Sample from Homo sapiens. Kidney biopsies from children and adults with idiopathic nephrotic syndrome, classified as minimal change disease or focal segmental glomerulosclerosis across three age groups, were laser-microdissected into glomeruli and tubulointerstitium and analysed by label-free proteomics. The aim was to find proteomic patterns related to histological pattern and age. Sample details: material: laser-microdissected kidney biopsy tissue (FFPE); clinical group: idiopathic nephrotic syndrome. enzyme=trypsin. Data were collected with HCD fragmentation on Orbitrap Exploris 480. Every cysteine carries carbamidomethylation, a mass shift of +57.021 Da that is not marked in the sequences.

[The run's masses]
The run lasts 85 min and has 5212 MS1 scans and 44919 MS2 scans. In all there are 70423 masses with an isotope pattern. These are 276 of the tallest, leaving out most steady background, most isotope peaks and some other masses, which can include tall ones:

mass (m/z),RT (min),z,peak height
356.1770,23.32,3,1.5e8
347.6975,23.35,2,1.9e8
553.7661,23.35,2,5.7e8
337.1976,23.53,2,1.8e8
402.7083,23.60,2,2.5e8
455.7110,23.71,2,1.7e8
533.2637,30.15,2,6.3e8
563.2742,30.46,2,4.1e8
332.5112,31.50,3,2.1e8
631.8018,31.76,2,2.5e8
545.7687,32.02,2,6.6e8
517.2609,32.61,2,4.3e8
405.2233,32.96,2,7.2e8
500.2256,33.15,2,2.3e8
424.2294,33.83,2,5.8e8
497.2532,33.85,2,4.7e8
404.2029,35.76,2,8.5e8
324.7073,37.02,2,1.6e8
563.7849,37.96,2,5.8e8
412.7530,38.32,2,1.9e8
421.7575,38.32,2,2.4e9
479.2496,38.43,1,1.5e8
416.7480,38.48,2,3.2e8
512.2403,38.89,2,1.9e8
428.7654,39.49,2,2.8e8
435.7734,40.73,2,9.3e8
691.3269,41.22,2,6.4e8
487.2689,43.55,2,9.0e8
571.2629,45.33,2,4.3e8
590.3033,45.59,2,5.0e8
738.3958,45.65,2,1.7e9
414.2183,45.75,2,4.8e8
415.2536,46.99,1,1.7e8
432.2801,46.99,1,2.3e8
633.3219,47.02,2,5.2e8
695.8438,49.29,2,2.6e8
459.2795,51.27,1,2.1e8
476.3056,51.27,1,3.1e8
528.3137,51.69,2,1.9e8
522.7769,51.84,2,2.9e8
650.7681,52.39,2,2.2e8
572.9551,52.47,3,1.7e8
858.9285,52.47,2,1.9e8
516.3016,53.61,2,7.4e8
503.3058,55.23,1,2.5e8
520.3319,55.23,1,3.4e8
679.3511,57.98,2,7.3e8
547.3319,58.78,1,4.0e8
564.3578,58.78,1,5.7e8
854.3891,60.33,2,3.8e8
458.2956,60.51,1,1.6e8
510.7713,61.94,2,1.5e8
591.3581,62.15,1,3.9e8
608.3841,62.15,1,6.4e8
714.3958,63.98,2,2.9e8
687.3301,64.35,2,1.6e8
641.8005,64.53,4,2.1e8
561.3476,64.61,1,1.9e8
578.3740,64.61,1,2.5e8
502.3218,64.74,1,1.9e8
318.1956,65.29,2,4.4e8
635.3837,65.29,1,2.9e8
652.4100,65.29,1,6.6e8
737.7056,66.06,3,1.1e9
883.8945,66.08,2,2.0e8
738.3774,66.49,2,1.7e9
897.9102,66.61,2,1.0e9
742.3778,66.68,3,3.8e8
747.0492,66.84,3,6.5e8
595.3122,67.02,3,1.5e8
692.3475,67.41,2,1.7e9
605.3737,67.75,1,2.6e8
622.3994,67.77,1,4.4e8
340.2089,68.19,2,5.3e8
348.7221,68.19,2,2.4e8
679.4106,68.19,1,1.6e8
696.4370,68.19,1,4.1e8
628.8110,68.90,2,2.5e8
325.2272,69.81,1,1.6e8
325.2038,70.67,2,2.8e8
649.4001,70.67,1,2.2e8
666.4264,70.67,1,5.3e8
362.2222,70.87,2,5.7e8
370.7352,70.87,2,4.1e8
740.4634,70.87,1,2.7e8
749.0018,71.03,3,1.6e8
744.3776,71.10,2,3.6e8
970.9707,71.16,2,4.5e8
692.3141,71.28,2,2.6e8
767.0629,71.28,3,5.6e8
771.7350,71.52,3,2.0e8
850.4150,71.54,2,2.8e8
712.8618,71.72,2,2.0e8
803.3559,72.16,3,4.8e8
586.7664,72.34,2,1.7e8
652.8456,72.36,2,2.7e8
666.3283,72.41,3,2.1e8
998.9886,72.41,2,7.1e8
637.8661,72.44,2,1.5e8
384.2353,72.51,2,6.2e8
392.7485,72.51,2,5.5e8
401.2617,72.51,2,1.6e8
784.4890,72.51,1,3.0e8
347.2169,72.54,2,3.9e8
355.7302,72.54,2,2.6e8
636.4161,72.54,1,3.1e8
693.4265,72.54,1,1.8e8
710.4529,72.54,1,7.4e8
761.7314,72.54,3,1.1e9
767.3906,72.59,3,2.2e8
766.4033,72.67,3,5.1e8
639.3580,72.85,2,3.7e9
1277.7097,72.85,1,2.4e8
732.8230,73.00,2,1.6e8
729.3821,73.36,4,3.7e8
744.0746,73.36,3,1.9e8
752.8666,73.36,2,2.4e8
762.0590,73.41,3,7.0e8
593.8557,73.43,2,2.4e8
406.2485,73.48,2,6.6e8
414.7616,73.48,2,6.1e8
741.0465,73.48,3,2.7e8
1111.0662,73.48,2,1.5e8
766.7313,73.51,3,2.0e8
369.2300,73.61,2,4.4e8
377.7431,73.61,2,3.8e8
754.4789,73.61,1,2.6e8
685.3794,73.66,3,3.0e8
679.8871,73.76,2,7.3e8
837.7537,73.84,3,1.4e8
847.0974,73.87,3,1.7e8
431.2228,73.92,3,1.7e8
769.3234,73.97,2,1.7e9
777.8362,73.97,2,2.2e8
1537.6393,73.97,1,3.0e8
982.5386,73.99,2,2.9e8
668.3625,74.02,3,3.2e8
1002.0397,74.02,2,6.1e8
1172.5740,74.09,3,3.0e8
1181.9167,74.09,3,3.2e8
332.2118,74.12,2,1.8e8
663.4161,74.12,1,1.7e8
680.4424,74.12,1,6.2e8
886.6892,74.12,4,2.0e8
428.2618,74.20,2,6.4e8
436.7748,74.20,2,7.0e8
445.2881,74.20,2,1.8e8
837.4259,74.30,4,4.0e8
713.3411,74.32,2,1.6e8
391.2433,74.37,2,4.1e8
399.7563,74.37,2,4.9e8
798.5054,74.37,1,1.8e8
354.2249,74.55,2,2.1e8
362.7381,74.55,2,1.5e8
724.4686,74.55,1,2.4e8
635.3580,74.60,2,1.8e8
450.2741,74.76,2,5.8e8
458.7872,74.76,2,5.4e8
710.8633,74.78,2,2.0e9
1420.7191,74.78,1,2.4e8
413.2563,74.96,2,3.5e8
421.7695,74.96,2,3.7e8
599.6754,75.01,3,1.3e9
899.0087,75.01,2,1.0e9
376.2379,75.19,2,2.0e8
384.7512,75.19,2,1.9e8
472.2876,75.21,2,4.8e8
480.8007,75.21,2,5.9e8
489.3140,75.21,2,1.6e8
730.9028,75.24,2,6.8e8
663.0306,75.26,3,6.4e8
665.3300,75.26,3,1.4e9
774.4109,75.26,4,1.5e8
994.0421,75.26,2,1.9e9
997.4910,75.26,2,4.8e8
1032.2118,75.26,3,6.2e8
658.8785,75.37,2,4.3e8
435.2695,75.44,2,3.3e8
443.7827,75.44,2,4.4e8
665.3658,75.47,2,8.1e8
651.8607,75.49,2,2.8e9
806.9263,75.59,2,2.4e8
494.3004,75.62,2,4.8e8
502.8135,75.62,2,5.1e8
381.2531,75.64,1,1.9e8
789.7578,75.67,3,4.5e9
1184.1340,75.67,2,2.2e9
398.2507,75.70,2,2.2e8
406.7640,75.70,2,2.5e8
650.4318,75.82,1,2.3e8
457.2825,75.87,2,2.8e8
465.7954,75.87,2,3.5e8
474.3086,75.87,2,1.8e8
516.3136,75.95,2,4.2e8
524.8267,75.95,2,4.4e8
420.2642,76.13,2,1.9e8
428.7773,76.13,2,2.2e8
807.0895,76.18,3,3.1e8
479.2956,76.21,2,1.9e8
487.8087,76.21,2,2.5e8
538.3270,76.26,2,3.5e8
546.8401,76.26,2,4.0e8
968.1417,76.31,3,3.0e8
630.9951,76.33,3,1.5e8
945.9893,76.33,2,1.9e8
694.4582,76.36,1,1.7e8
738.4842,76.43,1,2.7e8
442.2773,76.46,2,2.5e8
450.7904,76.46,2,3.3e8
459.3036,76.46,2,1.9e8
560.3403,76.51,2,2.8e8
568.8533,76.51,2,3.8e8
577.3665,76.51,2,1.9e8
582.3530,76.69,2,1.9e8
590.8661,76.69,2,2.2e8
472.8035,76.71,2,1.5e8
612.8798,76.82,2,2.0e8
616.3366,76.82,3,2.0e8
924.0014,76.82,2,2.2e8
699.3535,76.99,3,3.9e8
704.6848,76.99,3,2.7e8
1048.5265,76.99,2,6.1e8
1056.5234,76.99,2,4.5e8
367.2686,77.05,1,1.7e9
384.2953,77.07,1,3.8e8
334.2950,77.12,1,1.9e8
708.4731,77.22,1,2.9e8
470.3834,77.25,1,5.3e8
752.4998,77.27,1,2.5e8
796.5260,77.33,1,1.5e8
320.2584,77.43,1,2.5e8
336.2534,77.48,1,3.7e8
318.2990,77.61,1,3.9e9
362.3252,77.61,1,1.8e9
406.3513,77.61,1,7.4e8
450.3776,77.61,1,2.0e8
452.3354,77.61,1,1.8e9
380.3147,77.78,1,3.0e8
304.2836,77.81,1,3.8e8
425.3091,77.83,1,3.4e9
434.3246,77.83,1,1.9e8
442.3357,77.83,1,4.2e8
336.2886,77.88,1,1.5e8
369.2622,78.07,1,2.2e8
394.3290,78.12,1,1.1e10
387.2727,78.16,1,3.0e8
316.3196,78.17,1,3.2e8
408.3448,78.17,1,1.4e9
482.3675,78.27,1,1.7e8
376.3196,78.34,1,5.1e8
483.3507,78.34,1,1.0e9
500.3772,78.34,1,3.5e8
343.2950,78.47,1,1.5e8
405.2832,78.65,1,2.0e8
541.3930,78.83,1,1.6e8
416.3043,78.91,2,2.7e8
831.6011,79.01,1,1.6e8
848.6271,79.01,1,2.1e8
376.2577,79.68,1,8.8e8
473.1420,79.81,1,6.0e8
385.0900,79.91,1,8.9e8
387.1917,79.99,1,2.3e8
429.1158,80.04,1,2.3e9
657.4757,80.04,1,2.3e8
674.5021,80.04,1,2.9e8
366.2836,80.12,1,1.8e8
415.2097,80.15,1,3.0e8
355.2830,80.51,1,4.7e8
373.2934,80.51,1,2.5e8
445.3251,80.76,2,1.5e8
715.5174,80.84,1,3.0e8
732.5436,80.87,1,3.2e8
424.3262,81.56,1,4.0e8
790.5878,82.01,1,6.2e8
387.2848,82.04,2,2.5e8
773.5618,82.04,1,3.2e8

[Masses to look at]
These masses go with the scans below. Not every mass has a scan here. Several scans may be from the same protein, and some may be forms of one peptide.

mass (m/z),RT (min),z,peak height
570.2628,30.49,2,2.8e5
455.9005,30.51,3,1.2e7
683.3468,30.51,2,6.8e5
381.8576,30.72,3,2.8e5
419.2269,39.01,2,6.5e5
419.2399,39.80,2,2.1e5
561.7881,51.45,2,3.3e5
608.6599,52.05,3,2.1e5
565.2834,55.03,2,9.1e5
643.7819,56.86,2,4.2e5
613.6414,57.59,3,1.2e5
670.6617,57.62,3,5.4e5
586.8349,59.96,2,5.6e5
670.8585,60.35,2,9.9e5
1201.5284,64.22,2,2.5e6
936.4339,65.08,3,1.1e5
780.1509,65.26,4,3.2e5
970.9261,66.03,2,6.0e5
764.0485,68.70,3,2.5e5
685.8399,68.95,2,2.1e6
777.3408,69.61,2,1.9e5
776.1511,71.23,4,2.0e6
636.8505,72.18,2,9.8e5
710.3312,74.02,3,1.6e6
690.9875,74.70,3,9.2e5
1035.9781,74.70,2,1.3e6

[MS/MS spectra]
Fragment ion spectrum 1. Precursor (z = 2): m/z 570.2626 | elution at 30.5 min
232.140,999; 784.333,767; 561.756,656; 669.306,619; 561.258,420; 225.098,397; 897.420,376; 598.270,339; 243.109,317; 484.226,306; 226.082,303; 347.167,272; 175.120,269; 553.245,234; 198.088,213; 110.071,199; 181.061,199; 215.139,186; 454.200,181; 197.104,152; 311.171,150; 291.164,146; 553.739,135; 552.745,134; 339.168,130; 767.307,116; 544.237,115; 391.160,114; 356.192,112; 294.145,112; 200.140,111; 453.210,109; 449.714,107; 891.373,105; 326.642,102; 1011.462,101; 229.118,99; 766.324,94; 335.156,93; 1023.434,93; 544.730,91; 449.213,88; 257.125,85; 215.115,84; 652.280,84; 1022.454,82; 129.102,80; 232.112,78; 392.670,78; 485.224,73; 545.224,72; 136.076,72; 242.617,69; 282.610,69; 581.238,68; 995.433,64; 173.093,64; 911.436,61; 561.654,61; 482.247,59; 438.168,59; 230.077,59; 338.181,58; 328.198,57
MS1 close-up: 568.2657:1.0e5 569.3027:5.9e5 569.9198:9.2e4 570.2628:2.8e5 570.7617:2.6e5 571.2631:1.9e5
Fragment annotation: immonium H = 110.071 | y1 = 175.120 | a2 = 215.115 | b2-H2O = 225.098 | b2-NH3 = 226.082 | internal LD = 229.118 | y2 = 232.140 | b2 = 243.109 | y6-NH3^2 = 326.642 | a3 = 328.198 | y6^2 = 335.156 | b3-H2O = 338.181 | b3-NH3 = 339.168 | y3 = 347.167 | b3 = 356.192 | y7^2 = 392.670 | y8^2 = 449.213 | b4-H2O = 453.210 | y4 = 484.226 | p-H2O^2 = 561.258 | y5-NH3 = 581.238 | y5 = 598.270 | y6-NH3 = 652.280 | y6 = 669.306 | y7-H2O = 766.324 | y7-NH3 = 767.307 | y7 = 784.333 | y8 = 897.420 | y9 = 1011.462
Suggested sequence: QNLDANHDGR
Confidence in the match: very strong
Competing matches: none close
Protein: Protein S100-A16 (S100A16, Q96FQ6)

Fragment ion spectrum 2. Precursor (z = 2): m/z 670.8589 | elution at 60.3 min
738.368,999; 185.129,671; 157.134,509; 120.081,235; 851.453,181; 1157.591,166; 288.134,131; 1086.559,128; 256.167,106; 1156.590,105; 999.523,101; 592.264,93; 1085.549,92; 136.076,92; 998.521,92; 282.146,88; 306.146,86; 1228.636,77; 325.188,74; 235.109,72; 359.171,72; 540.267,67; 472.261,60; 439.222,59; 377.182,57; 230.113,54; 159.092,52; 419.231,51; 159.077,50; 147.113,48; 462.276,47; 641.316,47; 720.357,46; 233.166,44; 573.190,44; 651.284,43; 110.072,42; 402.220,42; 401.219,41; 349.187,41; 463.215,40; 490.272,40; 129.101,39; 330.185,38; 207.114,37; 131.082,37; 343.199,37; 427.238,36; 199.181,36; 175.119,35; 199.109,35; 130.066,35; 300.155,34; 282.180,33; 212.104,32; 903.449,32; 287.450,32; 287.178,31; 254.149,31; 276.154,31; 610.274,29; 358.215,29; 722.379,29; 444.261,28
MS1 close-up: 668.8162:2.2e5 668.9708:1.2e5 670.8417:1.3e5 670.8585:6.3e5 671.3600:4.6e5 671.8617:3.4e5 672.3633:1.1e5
Fragment annotation: immonium F = 120.081 | y1-H2O = 129.101 | internal AS-CO = 131.082 | immonium Y = 136.076 | y1 = 147.113 | a2 = 157.134 | internal AS = 159.077 | b2 = 185.129 | internal PT = 199.109 | internal SF-CO = 207.114 | internal AAS-H2O = 212.104 | internal AAS = 230.113 | internal SF = 235.109 | b3 = 256.167 | y2 = 276.154 | internal PTT-H2O = 282.146 | internal ASF-H2O = 288.134 | internal PTT = 300.155 | internal ASF = 306.146 | b4-H2O = 325.188 | b4 = 343.199 | internal FIP = 358.215 | internal AASF = 377.182 | internal ASFI = 419.231 | y3 = 439.222 | b5-H2O = 472.261 | b5 = 490.272 | y4 = 540.267 | internal PTTYE = 592.264 | y5 = 641.316 | y6-H2O = 720.357 | y6 = 738.368 | y7 = 851.453 | y8 = 998.521 | y8 M+1 = 999.523 | y9 = 1085.549 | y10 = 1156.590
Suggested sequence: LAASFIPTTYEK
Confidence in the match: very strong
Competing matches: none close
Protein: Sphingomyelin phosphodiesterase 3 (SMPD3, Q9NY59)

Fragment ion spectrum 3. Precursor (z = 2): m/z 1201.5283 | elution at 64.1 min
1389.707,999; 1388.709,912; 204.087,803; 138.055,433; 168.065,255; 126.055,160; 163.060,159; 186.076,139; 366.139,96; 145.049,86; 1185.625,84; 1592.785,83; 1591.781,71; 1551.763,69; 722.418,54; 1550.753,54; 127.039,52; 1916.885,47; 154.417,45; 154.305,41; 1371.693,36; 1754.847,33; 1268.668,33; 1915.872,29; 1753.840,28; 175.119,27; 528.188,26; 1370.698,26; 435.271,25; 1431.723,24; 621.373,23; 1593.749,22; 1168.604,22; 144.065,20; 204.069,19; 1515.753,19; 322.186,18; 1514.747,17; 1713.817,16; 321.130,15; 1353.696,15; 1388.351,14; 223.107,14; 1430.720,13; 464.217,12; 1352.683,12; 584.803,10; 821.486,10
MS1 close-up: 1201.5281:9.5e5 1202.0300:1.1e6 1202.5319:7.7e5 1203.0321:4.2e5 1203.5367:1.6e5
Fragment annotation: oxonium HexNAc fragment = 138.055 | oxonium HexNAc fragment = 144.065 | oxonium HexNAc-2H2O = 168.065 | y1 = 175.119 | oxonium HexNAc-H2O = 186.076 | oxonium HexNAc = 204.087 | a2 = 223.107 | y2 = 322.186 | oxonium HexHexNAc = 366.139 | y3 = 435.271 | b4 = 464.217 | oxonium Hex2HexNAc = 528.188 | y5 = 621.373 | y6 = 722.418 | y7 = 821.486 | Y0 = 1185.625 | Y1 = 1388.709 | Y1 M+1 = 1389.707 | Y2 = 1591.781 | Y2 M+1 = 1592.785 | Y3 = 1753.840 | Y3 M+1 = 1754.847 | Y4 = 1915.872 | Y4 M+1 = 1916.885
Suggested sequence: SYN(HexNAc2Hex5)VTSVLFR
Confidence in the match: strong
Competing matches: none close
Protein: Neutrophil gelatinase-associated lipocalin (LCN2, P80188)

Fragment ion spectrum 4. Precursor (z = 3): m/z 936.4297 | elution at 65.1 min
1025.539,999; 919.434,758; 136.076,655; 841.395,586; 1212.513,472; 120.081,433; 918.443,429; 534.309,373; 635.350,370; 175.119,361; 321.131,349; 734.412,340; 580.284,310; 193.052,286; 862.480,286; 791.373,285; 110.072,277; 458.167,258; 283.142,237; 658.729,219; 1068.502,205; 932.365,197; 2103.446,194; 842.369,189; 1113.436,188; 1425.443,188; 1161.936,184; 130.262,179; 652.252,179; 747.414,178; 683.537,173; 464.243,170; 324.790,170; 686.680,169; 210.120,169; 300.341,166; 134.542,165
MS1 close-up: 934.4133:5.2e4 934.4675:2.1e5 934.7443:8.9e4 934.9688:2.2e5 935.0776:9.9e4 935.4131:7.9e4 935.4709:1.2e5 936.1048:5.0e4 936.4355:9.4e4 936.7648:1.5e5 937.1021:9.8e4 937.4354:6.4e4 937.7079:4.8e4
Fragment annotation: immonium H = 110.072 | immonium Y = 136.076 | y1 = 175.119 | b3-H2O = 283.142 | y4 = 534.309 | y5 = 635.350 | b6-NH3 = 652.252 | y6 = 734.412 | y7 = 862.480 | b9-H2O = 932.365 | y8 = 1025.539 | b10 = 1113.436 | b11 = 1212.513
Suggested sequence: QATAHCPN(-nh3)SYVNNNDIYQVTPVYR
Confidence in the match: very weak
Competing matches: Q(-nh3)ATAHCPNSYVNNNDIYQVTPVYR [very weak]
Protein: Tubulointerstitial nephritis antigen-like (TINAGL1, Q9GZM7), if the peptide is right

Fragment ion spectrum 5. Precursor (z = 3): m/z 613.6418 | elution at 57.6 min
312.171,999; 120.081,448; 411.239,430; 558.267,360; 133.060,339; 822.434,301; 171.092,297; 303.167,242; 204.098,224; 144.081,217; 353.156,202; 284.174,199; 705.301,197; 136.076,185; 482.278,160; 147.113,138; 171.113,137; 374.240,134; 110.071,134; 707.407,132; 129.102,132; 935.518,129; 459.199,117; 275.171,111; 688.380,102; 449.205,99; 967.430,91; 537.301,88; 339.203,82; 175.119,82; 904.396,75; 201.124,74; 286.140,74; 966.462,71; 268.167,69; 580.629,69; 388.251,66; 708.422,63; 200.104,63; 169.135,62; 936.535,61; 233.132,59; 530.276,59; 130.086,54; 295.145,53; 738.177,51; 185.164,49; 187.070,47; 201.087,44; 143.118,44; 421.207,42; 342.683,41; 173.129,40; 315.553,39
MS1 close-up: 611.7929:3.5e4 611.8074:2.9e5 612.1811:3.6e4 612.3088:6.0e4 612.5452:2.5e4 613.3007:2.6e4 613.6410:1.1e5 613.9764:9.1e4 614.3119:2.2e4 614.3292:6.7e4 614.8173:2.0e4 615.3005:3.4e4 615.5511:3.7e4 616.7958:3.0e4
Fragment annotation: immonium H = 110.071 | y1-H2O = 129.102 | y1-NH3 = 130.086 | immonium Y = 136.076 | y1 = 147.113 | y2-NH3 = 201.124 | y3 = 275.171 | internal IDG = 286.140 | b6^2 = 353.156 | y4 = 374.240 | internal TGYV = 421.207 | internal DGLY = 449.205 | b4 = 459.199 | y5 = 537.301 | b5 = 558.267 | b6 = 705.301 | y7 = 707.407 | y8 = 822.434 | b8 = 904.396 | y9 = 935.518
Suggested sequence: HTGYVM(ox)AQIDGLYVGAK
Confidence in the match: very strong
Competing matches: none close
Protein: Phospholipase B-like 1 (PLBD1, Q6P4A8)

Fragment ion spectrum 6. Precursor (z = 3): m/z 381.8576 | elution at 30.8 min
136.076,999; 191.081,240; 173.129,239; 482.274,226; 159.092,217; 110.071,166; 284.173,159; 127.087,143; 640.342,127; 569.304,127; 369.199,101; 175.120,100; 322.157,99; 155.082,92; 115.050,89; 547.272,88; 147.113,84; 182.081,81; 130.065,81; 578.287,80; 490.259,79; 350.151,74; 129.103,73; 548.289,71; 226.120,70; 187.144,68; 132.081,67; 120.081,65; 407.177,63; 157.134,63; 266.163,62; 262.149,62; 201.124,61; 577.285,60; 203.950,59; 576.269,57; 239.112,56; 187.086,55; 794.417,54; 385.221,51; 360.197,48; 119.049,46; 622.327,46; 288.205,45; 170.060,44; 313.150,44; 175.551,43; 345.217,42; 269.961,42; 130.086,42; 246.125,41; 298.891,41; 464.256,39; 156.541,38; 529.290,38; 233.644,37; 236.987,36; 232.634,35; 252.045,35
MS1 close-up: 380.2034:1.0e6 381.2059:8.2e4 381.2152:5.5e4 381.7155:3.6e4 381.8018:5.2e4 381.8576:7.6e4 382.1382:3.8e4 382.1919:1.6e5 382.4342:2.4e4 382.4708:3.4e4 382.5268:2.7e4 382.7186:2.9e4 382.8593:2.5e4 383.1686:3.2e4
Fragment annotation: immonium H = 110.071 | internal GP-CO = 127.087 | y1-H2O = 129.103 | y1-NH3 = 130.086 | immonium Y = 136.076 | y1 = 147.113 | internal GP = 155.082 | immonium W = 159.092 | internal GPA = 226.120 | y4-H2O^2 = 232.634 | y2-H2O = 266.163 | y2 = 284.173 | internal GPAS = 313.150 | a2 = 322.157 | b2 = 350.151 | y7-H2O^2 = 360.197 | y7^2 = 369.199 | y3 = 385.221 | b3 = 407.177 | y4-H2O = 464.256 | y4 = 482.274 | y5 = 569.304 | y6-H2O = 622.327 | y6 = 640.342 | y8 = 794.417
Suggested sequence: YWGPASPTHK
Confidence in the match: very strong
Competing matches: none close
Protein: Epidermal growth factor receptor kinase substrate 8-like protein 2 (EPS8L2, Q9H6S3)

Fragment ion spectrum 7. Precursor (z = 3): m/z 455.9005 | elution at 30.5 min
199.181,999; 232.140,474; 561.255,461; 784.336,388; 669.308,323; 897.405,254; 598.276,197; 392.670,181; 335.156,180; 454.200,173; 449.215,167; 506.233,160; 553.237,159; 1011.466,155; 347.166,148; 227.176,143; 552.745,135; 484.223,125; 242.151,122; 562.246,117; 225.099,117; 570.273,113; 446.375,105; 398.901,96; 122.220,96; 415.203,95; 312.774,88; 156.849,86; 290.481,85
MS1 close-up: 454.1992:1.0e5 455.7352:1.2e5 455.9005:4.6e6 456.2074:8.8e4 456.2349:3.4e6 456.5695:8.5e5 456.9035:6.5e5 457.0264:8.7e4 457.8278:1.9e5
Relative to scan 1, this peptide measures about 226.17 Da heavier. The two peak together, so the shorter may have broken off the longer in the ion source. Recurring here: scan 1's y5, y6, y6^2, y7, y7^2, y8, y8^2 and y9.
Fragment annotation: a2 = 199.181 | b2 = 227.176 | y2 = 232.140 | internal IQ = 242.151 | y6^2 = 335.156 | y3 = 347.166 | y7^2 = 392.670 | y8^2 = 449.215 | y4 = 484.223 | y9^2 = 506.233 | y10-H2O^2 = 561.255 | y10^2 = 570.273 | y5 = 598.276 | y6 = 669.308 | y7 = 784.336 | y8 = 897.405 | y9 = 1011.466
Suggested sequence: LIQNLDANHDGR
Confidence in the match: very strong
Competing matches: none close
Protein: Protein S100-A16 (S100A16, Q96FQ6)

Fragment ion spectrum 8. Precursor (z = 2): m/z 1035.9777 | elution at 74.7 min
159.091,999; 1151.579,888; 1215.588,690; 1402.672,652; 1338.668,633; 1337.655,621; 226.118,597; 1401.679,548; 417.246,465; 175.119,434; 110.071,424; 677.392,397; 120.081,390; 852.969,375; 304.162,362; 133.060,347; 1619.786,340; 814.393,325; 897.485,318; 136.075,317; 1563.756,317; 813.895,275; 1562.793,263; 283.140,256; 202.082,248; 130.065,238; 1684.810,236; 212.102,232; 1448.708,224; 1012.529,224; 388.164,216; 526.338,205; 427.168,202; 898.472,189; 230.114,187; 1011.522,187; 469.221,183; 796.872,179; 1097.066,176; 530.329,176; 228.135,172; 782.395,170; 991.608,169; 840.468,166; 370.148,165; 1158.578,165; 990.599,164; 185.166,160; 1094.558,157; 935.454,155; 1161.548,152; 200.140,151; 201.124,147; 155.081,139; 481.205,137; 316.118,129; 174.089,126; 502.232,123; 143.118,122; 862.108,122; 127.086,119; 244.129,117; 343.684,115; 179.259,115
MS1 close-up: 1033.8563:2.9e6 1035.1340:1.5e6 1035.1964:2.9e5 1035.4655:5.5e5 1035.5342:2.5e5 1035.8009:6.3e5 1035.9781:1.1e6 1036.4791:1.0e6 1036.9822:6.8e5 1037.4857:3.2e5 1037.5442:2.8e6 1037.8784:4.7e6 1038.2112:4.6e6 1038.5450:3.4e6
Fragment annotation: immonium F = 120.081 | immonium Y = 136.075 | immonium W = 159.091 | a2 = 174.089 | y1 = 175.119 | b2 = 202.082 | internal GPQ = 283.140 | y2 = 304.162 | b3-H2O = 370.148 | b3 = 388.164 | y3 = 417.246 | b4-H2O = 427.168 | internal WGPQ = 469.221 | y4 = 530.329 | y5 = 677.392 | y13^2 = 813.895 | y13^2 M+1 = 814.393 | y6 = 840.468 | y7 = 897.485 | y15^2 = 935.454 | y8 = 1011.522 | y8 M+1 = 1012.529 | y9 = 1158.578 | y10 = 1215.588 | y11 = 1401.679 | y11 M+1 = 1402.672
Suggested sequence: NSWGPQWGM(ox)NGYFLIER
Confidence in the match: very strong
Competing matches: none close
Protein: Pro-cathepsin H (CTSH, P09668)

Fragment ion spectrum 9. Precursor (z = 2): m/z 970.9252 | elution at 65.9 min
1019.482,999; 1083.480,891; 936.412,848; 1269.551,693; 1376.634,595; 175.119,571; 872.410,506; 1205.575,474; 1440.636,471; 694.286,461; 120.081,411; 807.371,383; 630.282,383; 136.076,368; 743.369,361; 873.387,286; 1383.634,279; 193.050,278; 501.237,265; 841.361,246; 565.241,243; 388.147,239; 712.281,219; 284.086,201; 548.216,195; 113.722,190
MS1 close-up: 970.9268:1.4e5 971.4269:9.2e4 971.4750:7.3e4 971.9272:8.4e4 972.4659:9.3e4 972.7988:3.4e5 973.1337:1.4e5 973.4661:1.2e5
Fragment annotation: immonium F = 120.081 | y1 = 175.119 | internal SGNE = 388.147 | b5 = 501.237 | y4-NH3 = 548.216 | y4 = 565.241 | y5-CH4SO = 630.282 | y5 = 694.286 | y6-CH4SO = 743.369 | y6 = 807.371 | b8-NH3 = 841.361 | y7-CH4SO = 872.410 | y7 = 936.412 | y8-CH4SO = 1019.482 | y8 = 1083.480 | y9 = 1269.551 | b12 = 1376.634 | y11 = 1440.636
Suggested sequence: ISGNEGNWFEIEM(ox)NER
Confidence in the match: very strong
Competing matches: none close
Protein: Desmoglein-1 (DSG1, Q02413), a common contaminant

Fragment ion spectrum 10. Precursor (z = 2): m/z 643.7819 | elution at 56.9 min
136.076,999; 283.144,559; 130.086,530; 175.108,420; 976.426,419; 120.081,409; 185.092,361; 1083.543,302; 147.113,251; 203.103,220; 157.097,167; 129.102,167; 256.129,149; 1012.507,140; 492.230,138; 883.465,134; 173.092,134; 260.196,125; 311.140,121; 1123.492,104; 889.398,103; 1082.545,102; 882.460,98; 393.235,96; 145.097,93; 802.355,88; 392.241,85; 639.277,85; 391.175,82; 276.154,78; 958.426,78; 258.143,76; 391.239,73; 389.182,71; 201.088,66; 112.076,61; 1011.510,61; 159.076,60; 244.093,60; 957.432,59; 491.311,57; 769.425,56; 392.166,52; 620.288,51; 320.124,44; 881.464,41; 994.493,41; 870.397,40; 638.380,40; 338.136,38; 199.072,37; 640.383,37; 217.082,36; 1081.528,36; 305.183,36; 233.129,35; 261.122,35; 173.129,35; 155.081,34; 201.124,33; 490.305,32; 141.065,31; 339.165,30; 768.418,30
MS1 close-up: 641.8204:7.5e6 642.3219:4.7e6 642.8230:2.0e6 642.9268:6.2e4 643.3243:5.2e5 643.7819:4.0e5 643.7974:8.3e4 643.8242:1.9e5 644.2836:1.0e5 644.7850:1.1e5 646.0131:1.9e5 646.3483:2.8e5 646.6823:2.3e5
Fragment annotation: immonium F = 120.081 | y1-H2O = 129.102 | y1-NH3 = 130.086 | immonium Y = 136.076 | y1 = 147.113 | internal TD-H2O = 199.072 | internal TD = 217.082 | y2-H2O = 258.143 | y2 = 276.154 | a2 = 283.144 | b2 = 311.140 | internal SSY-H2O = 320.124 | internal SSY = 338.136 | y4 = 492.230 | y6 = 802.355 | y7 = 889.398 | y8-H2O = 958.426 | y8 = 976.426 | y9 = 1123.492
Suggested sequence: YFSSYFTDEK
Confidence in the match: very strong
Competing matches: none close
Protein: NACHT, LRR and PYD domains-containing protein 10 (NLRP10, Q86W26)

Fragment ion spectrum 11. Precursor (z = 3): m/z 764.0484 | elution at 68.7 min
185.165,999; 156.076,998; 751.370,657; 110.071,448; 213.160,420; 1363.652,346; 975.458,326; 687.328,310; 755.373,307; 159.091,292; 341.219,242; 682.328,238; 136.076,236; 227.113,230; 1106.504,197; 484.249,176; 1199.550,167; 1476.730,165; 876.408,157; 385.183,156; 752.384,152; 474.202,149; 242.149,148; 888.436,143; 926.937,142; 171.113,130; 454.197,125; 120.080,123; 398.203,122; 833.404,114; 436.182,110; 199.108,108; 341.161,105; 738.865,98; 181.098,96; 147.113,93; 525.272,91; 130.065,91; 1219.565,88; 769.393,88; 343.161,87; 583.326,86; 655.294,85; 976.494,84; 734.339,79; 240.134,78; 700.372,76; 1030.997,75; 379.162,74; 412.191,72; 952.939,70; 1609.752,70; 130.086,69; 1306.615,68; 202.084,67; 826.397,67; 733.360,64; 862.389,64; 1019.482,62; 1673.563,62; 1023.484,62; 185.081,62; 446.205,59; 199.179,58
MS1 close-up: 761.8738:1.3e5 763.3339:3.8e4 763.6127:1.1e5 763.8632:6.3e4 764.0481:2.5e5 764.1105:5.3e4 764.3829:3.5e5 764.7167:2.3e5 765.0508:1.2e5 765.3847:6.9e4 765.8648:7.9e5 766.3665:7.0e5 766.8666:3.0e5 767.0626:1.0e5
Fragment annotation: immonium H = 110.071 | y1 = 156.076 | internal IG = 171.113 | internal PT-H2O = 181.098 | a2 = 185.165 | internal PT = 199.108 | b2 = 213.160 | y2 = 227.113 | internal IQ = 242.149 | y3 = 341.161 | b3 = 341.219 | internal PTSG = 343.161 | y4 = 412.191 | internal PTSGM = 474.202 | y5 = 525.272 | y13^2 = 682.328 | y7-H2O = 733.360 | y7-NH3 = 734.339 | y14^2 = 738.865 | y7 = 751.370 | y17^2 = 876.408 | y8 = 888.436 | y18^2 = 926.937 | y19^2 = 975.458 | y9 = 1019.482 | y20-NH3^2 = 1030.997 | y10 = 1106.504 | y11 = 1219.565 | y12 = 1306.615 | y13 = 1363.652 | y14 = 1476.730
Suggested sequence: VIQPTSGMIGSLSMHPELANAH
Confidence in the match: very strong
Competing matches: none close
Protein: Desmoglein-1 (DSG1, Q02413), a common contaminant

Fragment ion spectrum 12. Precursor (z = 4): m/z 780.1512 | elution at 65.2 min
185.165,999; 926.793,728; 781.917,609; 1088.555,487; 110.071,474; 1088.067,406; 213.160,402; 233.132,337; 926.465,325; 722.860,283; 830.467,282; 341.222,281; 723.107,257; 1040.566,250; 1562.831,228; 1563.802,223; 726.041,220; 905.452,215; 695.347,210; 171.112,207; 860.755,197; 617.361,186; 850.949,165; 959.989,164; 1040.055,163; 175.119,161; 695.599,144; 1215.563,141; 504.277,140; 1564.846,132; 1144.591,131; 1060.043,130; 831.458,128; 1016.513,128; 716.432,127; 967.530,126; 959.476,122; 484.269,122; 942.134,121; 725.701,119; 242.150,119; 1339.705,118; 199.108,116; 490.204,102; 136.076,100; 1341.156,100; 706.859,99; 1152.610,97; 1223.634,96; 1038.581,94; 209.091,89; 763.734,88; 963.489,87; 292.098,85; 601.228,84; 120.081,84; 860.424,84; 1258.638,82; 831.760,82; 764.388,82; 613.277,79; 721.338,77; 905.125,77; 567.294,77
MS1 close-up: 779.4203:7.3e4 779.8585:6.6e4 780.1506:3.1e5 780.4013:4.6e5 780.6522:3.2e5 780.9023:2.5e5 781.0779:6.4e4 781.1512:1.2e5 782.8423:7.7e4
Fragment annotation: immonium H = 110.071 | internal IG = 171.112 | y1 = 175.119 | a2 = 185.165 | internal PT = 199.108 | b2 = 213.160 | internal IQ = 242.150 | internal SGM(ox) = 292.098 | b3 = 341.222 | y8^2 = 484.269 | y4 = 504.277 | y15^3 = 567.294 | y5 = 617.361 | y6 = 716.432 | y20^3 = 725.701 | y20^3 M+1 = 726.041 | y14^2 = 781.917 | y7 = 830.467 | y24^3 = 860.424 | y24^3 M+1 = 860.755 | b26^3 = 905.125 | b26^3 M+1 = 905.452 | y26^3 = 926.465 | y26^3 M+1 = 926.793 | y17^2 = 959.476 | y8 = 967.530 | y9 = 1038.581 | y20^2 = 1088.067 | y21^2 = 1144.591 | y10 = 1152.610 | y11 = 1223.634 | y14 = 1562.831
Suggested sequence: VIQPTSGM(ox)IGSLSMHPELANAHNVIVTER
Confidence in the match: very strong
Competing matches: none close
Protein: Desmoglein-1 (DSG1, Q02413), a common contaminant

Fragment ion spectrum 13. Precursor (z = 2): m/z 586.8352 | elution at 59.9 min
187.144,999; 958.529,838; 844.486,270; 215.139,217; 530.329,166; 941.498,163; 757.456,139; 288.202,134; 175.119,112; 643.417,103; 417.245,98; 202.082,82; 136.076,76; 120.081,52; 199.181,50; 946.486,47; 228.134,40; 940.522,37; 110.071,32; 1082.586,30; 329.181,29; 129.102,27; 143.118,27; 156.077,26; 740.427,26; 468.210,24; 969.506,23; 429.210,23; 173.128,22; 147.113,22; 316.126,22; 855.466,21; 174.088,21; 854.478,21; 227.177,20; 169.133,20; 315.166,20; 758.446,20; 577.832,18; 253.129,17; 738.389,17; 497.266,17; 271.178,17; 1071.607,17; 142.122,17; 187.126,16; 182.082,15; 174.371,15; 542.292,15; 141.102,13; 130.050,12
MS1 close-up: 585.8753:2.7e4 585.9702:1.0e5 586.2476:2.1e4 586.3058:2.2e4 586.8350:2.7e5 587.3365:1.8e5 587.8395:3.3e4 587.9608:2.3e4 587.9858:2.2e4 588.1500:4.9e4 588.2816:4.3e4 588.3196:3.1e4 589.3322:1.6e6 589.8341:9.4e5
Fragment annotation: internal NS-CO = 174.088 | y1 = 175.119 | a2 = 187.144 | internal LL-CO = 199.181 | internal NS = 202.082 | b2 = 215.139 | internal LL = 227.177 | internal LN = 228.134 | y2-NH3 = 271.178 | y2 = 288.202 | internal LNS = 315.166 | internal NSN = 316.126 | b3 = 329.181 | y3 = 417.245 | internal LNSN = 429.210 | y4 = 530.329 | p-H2O^2 = 577.832 | y5 = 643.417 | y6-NH3 = 740.427 | y6 = 757.456 | y7 = 844.486 | y8-H2O = 940.522 | y8-NH3 = 941.498 | y8 = 958.529 | y9 = 1071.607
Suggested sequence: TLNSNLLEIR
Confidence in the match: very strong
Competing matches: none close
Protein: Desmoglein-1 (DSG1, Q02413), a common contaminant

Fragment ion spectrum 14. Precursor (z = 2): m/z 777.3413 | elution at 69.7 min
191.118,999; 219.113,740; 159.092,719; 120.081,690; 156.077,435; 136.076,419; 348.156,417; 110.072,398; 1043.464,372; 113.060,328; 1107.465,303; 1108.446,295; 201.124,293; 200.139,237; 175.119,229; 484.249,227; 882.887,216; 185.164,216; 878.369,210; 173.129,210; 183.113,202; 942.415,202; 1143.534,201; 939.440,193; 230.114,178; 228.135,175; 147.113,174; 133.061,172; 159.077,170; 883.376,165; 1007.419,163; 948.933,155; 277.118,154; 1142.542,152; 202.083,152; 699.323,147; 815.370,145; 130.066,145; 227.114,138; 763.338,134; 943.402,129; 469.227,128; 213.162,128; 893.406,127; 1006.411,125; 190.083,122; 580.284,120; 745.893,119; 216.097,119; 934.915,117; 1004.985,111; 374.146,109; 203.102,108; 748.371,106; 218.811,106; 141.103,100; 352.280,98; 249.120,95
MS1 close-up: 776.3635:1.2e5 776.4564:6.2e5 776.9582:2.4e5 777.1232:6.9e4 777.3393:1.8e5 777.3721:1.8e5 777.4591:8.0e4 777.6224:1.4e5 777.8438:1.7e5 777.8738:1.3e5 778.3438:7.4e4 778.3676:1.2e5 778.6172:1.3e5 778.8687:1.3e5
Fragment annotation: immonium F = 120.081 | immonium Y = 136.076 | y1 = 175.119 | a2 = 191.118 | b2 = 219.113 | b3 = 348.156 | y3 = 469.227 | y5 = 763.338 | y6 = 878.369 | y7-CH4SO = 942.415 | y7 = 1006.411 | y8-CH4SO = 1043.464 | y8 = 1107.465
Suggested sequence: AFEVTQDFM(ox)MYR
Confidence in the match: strong
Competing matches: AFEVTQDFMM(ox)YR [very weak]
Protein: Pro-cathepsin H (CTSH, P09668)

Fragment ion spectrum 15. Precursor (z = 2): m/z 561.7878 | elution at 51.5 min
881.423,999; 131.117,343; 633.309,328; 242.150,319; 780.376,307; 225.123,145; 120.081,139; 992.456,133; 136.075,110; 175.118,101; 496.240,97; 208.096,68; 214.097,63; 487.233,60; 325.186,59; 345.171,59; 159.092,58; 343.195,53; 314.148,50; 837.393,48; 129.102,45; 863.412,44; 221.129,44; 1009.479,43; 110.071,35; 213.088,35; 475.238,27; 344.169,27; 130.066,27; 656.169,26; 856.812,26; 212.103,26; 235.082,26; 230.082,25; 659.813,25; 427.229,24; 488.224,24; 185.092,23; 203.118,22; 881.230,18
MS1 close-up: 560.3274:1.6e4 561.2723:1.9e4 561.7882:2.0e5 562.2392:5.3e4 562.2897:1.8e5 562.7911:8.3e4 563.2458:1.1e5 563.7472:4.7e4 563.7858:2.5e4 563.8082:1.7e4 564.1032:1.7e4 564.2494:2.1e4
Fragment annotation: immonium F = 120.081 | immonium W = 159.092 | y1 = 175.118 | b2-NH3 = 225.123 | b2 = 242.150 | b3-H2O = 325.186 | b3 = 343.195 | y2-NH3 = 344.169 | y3 = 475.238 | y8-H2O^2 = 496.240 | y5 = 633.309 | y6 = 780.376 | y7-H2O = 863.412 | y7 = 881.423 | y8-NH3 = 992.456 | y8 = 1009.479
Suggested sequence: LQTFASNWR
Confidence in the match: very strong
Competing matches: none close
Protein: Pro-cathepsin H (CTSH, P09668)

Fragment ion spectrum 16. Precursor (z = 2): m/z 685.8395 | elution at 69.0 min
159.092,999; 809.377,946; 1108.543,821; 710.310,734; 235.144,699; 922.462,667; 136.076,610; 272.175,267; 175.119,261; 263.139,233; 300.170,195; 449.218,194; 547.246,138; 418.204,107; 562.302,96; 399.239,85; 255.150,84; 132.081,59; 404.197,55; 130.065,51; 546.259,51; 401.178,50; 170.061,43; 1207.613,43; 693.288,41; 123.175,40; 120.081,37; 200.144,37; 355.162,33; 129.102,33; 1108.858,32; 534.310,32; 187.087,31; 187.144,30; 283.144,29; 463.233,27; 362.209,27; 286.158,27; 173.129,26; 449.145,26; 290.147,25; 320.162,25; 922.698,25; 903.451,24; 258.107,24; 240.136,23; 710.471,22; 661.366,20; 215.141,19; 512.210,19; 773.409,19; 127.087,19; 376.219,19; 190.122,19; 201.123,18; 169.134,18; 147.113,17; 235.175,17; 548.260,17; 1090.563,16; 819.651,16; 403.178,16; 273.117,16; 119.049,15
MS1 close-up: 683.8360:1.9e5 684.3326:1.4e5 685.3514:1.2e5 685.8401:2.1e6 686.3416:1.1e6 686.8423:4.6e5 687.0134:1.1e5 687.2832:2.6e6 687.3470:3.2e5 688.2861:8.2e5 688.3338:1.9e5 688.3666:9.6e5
Fragment annotation: immonium Y = 136.076 | immonium W = 159.092 | y1 = 175.119 | a2 = 235.144 | internal EQ = 258.107 | b2 = 263.139 | internal WL-CO = 272.175 | y2-NH3 = 273.117 | y2 = 290.147 | internal WL = 300.170 | internal VWL = 399.239 | y3-NH3 = 401.178 | y3 = 418.204 | b3 = 449.218 | a4 = 534.310 | y8-NH3^2 = 546.259 | y4 = 547.246 | b4 = 562.302 | b5 = 661.366 | y5-NH3 = 693.288 | y5 = 710.310 | y6 = 809.377 | y7 = 922.462 | y8 = 1108.543 | y9 = 1207.613
Suggested sequence: YVWLVYEQDR
Confidence in the match: very strong
Competing matches: none close
Protein: Phosphatidylethanolamine-binding protein 1 (PEBP1, P30086)

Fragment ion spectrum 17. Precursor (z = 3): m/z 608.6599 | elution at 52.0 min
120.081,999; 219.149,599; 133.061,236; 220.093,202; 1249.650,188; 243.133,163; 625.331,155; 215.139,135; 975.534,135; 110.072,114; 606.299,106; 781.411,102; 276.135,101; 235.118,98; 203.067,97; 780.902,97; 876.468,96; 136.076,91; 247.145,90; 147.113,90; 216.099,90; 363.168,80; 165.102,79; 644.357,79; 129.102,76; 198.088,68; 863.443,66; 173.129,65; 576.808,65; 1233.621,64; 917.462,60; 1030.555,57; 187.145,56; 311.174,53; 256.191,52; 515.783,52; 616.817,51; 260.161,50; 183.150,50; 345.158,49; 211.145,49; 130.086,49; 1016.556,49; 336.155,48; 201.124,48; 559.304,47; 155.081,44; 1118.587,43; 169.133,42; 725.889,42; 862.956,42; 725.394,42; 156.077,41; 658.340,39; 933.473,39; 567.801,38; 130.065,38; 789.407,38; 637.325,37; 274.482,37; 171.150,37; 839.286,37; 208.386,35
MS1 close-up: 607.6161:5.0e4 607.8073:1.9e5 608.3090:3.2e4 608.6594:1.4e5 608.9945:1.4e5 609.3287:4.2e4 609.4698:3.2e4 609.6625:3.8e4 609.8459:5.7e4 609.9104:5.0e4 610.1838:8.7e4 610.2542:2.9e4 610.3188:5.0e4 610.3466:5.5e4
Fragment annotation: immonium H = 110.072 | immonium F = 120.081 | y1 = 133.061 | internal SL-CO = 173.129 | internal LP-CO = 183.150 | internal LT-CO = 187.145 | internal QS-H2O = 198.088 | internal SL = 201.124 | y2-NH3 = 203.067 | internal LP = 211.145 | internal LT = 215.139 | internal QS = 216.099 | a2 = 219.149 | y2 = 220.093 | internal PH = 235.118 | b2 = 247.145 | internal FQ = 276.135 | internal FQS-H2O = 345.158 | internal FQS = 363.168 | y10-H2O^2 = 567.801 | y10^2 = 576.808 | internal PHENK = 606.299 | y11-NH3^2 = 616.817 | y11^2 = 625.331 | y6 = 644.357 | y13^2 = 725.394 | y13^2 M+1 = 725.889 | y14-NH3^2 = 780.902 | y14-NH3^2 M+1 = 781.411 | y14^2 = 789.407 | y15^2 = 862.956 | y11 = 1249.650
Suggested sequence: VFQSLPHENKPLTLSN
Confidence in the match: very strong
Competing matches: none close
Protein: Cystatin-B (CSTB, P04080)

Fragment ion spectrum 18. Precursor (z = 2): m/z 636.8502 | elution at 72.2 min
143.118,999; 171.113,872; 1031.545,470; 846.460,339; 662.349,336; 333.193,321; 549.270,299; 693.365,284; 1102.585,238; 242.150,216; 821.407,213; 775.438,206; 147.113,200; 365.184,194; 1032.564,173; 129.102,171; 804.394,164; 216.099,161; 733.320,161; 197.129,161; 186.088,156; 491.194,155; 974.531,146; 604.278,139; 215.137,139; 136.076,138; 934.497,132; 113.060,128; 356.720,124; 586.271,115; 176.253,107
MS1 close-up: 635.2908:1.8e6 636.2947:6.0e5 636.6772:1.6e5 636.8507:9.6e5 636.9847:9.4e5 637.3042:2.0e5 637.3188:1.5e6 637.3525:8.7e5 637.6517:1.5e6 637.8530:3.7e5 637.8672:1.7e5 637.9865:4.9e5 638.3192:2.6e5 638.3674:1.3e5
Fragment annotation: y1-H2O = 129.102 | a2 = 143.118 | y1 = 147.113 | b2 = 171.113 | internal AGG = 186.088 | b3 = 242.150 | y2 = 333.193 | y4 = 549.270 | y5 = 662.349 | y6 = 775.438 | y7 = 846.460 | y9 = 974.531 | y10 = 1031.545 | y11 = 1102.585
Suggested sequence: GLAGGAALLSEWK
Confidence in the match: very strong
Competing matches: none close
Protein: Sphingomyelin phosphodiesterase 3 (SMPD3, Q9NY59)
Probable co-eluting peptide: TM(ox)QNLEIELQSQLSMK (3+), giving y3 = 365.184 | b4 = 491.194 | b5 = 604.278 | y6 = 693.365 | b6 = 733.320 | y8 = 934.497

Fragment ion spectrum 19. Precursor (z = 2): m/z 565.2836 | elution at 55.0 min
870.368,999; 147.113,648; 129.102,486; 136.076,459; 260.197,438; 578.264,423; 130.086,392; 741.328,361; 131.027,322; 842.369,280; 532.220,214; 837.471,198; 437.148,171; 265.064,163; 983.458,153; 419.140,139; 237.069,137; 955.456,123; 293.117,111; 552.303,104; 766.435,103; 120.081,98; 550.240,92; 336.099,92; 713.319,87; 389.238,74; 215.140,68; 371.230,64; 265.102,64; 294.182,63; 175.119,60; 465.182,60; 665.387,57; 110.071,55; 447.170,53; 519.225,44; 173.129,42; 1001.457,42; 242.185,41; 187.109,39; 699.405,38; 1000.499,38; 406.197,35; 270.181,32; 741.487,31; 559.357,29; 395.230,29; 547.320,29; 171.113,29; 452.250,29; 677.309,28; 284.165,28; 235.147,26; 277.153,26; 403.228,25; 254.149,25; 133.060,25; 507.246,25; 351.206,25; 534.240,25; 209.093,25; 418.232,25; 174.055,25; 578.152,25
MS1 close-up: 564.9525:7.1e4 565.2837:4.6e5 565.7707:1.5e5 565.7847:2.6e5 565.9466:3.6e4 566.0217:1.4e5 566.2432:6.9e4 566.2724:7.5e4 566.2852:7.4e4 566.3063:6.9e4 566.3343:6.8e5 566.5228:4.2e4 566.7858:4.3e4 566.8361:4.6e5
Fragment annotation: no assignments
Suggested sequence: no reliable match

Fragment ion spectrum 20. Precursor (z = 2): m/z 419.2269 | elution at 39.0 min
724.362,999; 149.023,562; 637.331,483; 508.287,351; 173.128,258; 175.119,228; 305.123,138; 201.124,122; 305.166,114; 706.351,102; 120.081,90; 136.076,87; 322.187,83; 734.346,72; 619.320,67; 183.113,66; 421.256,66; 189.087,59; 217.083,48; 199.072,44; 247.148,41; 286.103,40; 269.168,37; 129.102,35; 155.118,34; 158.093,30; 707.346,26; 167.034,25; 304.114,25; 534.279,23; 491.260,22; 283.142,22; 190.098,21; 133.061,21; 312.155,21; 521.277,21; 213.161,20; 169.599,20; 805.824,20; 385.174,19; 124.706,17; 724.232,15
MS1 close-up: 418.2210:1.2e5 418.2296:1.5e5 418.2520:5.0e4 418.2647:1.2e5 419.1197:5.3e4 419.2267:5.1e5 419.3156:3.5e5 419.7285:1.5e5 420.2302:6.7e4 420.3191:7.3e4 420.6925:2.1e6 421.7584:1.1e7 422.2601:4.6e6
Fragment annotation: immonium F = 120.081 | y1-NH3 = 158.093 | a2 = 173.128 | y1 = 175.119 | b2-H2O = 183.113 | internal SE-CO = 189.087 | internal SE-H2O = 199.072 | b2 = 201.124 | internal SE = 217.083 | internal SES-H2O = 286.103 | internal SES = 304.114 | b3-H2O = 312.155 | y2 = 322.187 | y3 = 421.256 | y4-NH3 = 491.260 | y4 = 508.287 | y5-H2O = 619.320 | y5 = 637.331 | y6-H2O = 706.351 | y6 = 724.362
Suggested sequence: LSESVFR
Confidence in the match: very strong
Competing matches: none close
Protein: Huntingtin-interacting protein 1-related protein (HIP1R, O75146)

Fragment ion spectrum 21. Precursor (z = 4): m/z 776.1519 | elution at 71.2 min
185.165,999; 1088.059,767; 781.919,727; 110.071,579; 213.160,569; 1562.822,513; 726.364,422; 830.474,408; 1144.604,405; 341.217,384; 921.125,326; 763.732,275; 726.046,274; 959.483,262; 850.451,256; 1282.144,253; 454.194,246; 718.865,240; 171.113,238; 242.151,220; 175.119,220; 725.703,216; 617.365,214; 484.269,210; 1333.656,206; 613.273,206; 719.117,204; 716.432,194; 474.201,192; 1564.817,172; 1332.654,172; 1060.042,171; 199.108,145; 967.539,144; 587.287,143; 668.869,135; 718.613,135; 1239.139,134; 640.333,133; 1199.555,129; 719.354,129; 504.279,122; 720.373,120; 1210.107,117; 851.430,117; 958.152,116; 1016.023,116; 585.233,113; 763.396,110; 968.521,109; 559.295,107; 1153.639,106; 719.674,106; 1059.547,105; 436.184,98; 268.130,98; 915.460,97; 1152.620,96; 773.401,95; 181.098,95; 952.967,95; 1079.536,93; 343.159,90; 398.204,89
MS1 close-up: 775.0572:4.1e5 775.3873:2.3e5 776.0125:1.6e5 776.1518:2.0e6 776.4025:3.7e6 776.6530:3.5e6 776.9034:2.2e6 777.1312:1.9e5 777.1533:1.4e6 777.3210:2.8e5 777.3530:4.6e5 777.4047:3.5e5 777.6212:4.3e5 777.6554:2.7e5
Relative to scan 12, this peptide measures about 16.00 Da lighter. Shared peaks include scan 12's y8^2, y10, y14, y14^2, y17^2, y20^2, y20^3 and y21^2. Moved by the same mass, divided by the ion's charge: that scan's y26^3 to 921.125.
Fragment annotation: immonium H = 110.071 | internal IG = 171.113 | y1 = 175.119 | internal PT-H2O = 181.098 | a2 = 185.165 | internal PT = 199.108 | b2 = 213.160 | internal IQ = 242.151 | b3 = 341.217 | internal PTSG = 343.159 | internal PTSGM = 474.201 | y8^2 = 484.269 | y4 = 504.279 | internal PTSGMI = 587.287 | y5 = 617.365 | y12^2 = 668.869 | y6 = 716.432 | y20^3 = 725.703 | y21^3 = 763.396 | y21^3 M+1 = 763.732 | y14-NH3^2 = 773.401 | y14^2 = 781.919 | y7 = 830.474 | y15^2 = 850.451 | y26^3 = 921.125 | y17^2 = 959.483 | y8 = 967.539 | y18^2 = 1016.023 | y19^2 = 1059.547 | y19^2 M+1 = 1060.042 | y20-NH3^2 = 1079.536 | y20^2 = 1088.059 | y21^2 = 1144.604 | y10 = 1152.620 | y22^2 = 1210.107 | y24^2 = 1282.144 | y25^2 = 1332.654 | y14 = 1562.822
Suggested sequence: VIQPTSGMIGSLSMHPELANAHNVIVTER
Confidence in the match: very strong
Competing matches: none close
Protein: Desmoglein-1 (DSG1, Q02413), a common contaminant

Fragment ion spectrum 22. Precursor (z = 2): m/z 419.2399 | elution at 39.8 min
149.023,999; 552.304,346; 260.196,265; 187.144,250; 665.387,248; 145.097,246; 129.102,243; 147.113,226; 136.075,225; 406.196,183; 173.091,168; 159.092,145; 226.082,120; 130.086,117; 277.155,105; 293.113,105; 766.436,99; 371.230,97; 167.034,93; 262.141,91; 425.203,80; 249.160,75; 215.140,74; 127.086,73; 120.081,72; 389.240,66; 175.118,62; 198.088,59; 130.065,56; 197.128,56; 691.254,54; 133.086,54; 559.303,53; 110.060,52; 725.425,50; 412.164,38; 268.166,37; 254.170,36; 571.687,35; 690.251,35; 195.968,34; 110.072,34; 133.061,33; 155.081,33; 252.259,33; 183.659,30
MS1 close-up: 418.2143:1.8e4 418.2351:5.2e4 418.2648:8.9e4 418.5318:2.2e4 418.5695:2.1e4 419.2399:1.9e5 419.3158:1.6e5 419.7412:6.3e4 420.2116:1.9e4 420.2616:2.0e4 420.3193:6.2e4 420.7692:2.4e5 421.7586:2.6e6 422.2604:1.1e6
Fragment annotation: y1-H2O = 129.102 | y1-NH3 = 130.086 | immonium Y = 136.075 | a2 = 145.097 | y1 = 147.113 | b2-H2O = 155.081 | b2 = 173.091 | y2 = 260.196 | b3-H2O = 268.166 | y3-H2O = 371.230 | y3 = 389.240 | internal IYE = 406.196 | y4 = 552.304 | y5 = 665.387 | y6 = 766.436
Suggested sequence: ATIYELK
Confidence in the match: very strong
Competing matches: none close
Protein: Neutrophil gelatinase-associated lipocalin (LCN2, P80188)

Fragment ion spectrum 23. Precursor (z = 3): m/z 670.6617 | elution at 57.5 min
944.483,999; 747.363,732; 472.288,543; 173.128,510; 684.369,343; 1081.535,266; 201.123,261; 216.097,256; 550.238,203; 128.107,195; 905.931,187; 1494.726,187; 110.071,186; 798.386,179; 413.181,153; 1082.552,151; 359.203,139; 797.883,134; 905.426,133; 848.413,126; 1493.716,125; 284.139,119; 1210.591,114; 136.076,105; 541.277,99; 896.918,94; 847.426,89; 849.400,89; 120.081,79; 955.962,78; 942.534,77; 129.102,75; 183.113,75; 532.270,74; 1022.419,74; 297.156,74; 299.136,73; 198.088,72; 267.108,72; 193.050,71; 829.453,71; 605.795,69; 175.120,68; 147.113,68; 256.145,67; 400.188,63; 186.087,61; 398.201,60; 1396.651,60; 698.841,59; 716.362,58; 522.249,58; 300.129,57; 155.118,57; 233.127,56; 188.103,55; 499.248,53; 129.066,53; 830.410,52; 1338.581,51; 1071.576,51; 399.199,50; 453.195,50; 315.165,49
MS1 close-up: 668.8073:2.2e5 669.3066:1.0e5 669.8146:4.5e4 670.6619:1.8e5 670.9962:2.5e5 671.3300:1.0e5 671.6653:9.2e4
Fragment annotation: immonium H = 110.071 | immonium Y = 136.076 | a2 = 173.128 | y1 = 175.120 | b2-H2O = 183.113 | internal TN-CO = 188.103 | internal TN-H2O = 198.088 | b2 = 201.123 | internal TN = 216.097 | internal PW-CO = 256.145 | internal EH = 267.108 | internal PW = 284.139 | b3-H2O = 297.156 | b3 = 315.165 | y3 = 359.203 | b4-H2O = 398.201 | internal PWE = 413.181 | y4 = 472.288 | b5-H2O = 499.248 | y9-H2O^2 = 532.270 | y9^2 = 541.277 | internal PWEH = 550.238 | y10^2 = 605.795 | y6 = 684.369 | y11^2 = 698.841 | y12^2 = 747.363 | y13^2 = 797.883 | y13^2 M+1 = 798.386 | y7-NH3 = 830.410 | y7 = 847.426 | y14^2 = 848.413 | y15-NH3^2 = 896.918 | y15^2 = 905.426 | y15^2 M+1 = 905.931 | y8 = 944.483 | y16^2 = 955.962 | y9 = 1081.535 | y10 = 1210.591 | y11 = 1396.651 | y12 = 1493.716 | y12 M+1 = 1494.726
Suggested sequence: VTNTTPWEHPYPDLPSR
Confidence in the match: very strong
Competing matches: none close
Protein: Tripartite motif-containing protein 16-like protein (TRIM16L, Q309B1) (or a close relative)

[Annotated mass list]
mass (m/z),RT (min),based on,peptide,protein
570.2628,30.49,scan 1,QNLDANHDGR,S100A16
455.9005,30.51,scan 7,LIQNLDANHDGR,S100A16
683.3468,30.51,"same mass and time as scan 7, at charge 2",LIQNLDANHDGR,S100A16
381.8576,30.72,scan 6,YWGPASPTHK,EPS8L2
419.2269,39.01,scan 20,LSESVFR,HIP1R
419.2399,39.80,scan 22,ATIYELK,LCN2
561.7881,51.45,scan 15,LQTFASNWR,CTSH
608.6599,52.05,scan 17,VFQSLPHENKPLTLSN,CSTB
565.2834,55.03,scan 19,not assigned,-
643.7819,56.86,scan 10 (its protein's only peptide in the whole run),YFSSYFTDEK,NLRP10 (rests on one peptide)
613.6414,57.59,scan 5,HTGYVM(ox)AQIDGLYVGAK,PLBD1
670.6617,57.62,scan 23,VTNTTPWEHPYPDLPSR,TRIM16L (or a close relative)
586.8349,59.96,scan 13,TLNSNLLEIR,"DSG1, a contaminant"
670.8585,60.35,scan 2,LAASFIPTTYEK,SMPD3
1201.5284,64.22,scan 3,SYN(HexNAc2Hex5)VTSVLFR,LCN2
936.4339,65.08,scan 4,QATAHCPN(-nh3)SYVNNNDIYQVTPVYR (only a guess),"TINAGL1, if the peptide is right"
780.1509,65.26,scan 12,VIQPTSGM(ox)IGSLSMHPELANAHNVIVTER,"DSG1, a contaminant"
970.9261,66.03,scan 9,ISGNEGNWFEIEM(ox)NER,"DSG1, a contaminant"
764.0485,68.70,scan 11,VIQPTSGMIGSLSMHPELANAH,"DSG1, a contaminant"
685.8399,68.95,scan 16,YVWLVYEQDR,PEBP1
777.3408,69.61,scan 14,AFEVTQDFM(ox)MYR (site uncertain),CTSH
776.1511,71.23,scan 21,VIQPTSGMIGSLSMHPELANAHNVIVTER,"DSG1, a contaminant"
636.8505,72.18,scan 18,GLAGGAALLSEWK,SMPD3
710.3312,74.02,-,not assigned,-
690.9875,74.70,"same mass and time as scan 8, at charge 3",NSWGPQWGM(ox)NGYFLIER,CTSH
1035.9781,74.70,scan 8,NSWGPQWGM(ox)NGYFLIER,CTSH

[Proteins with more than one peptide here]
- Scans 1 and 7: 2 peptides of Protein S100-A16 (S100A16, Q96FQ6). These scans cover residues 62-73 of its 103 residues.
- Scans 2 and 18: 2 peptides of Sphingomyelin phosphodiesterase 3 (SMPD3, Q9NY59). These scans cover residues 34-45 and 104-116 of its 655 residues.
- Scans 3 and 22: 2 peptides of Neutrophil gelatinase-associated lipocalin (LCN2, P80188). These scans cover residues 73-79 and 83-92 of its 198 residues.
- Scans 8, 14 and 15: 3 peptides of Pro-cathepsin H (CTSH, P09668). These scans cover residues 55-63, 252-263 and 301-317 of its 335 residues.
- Scans 9, 11, 12, 13 and 21: 4 peptides of Desmoglein-1 (DSG1, Q02413), a common contaminant. These scans cover residues 282-291, 310-325 and 926-954 of its 1049 residues.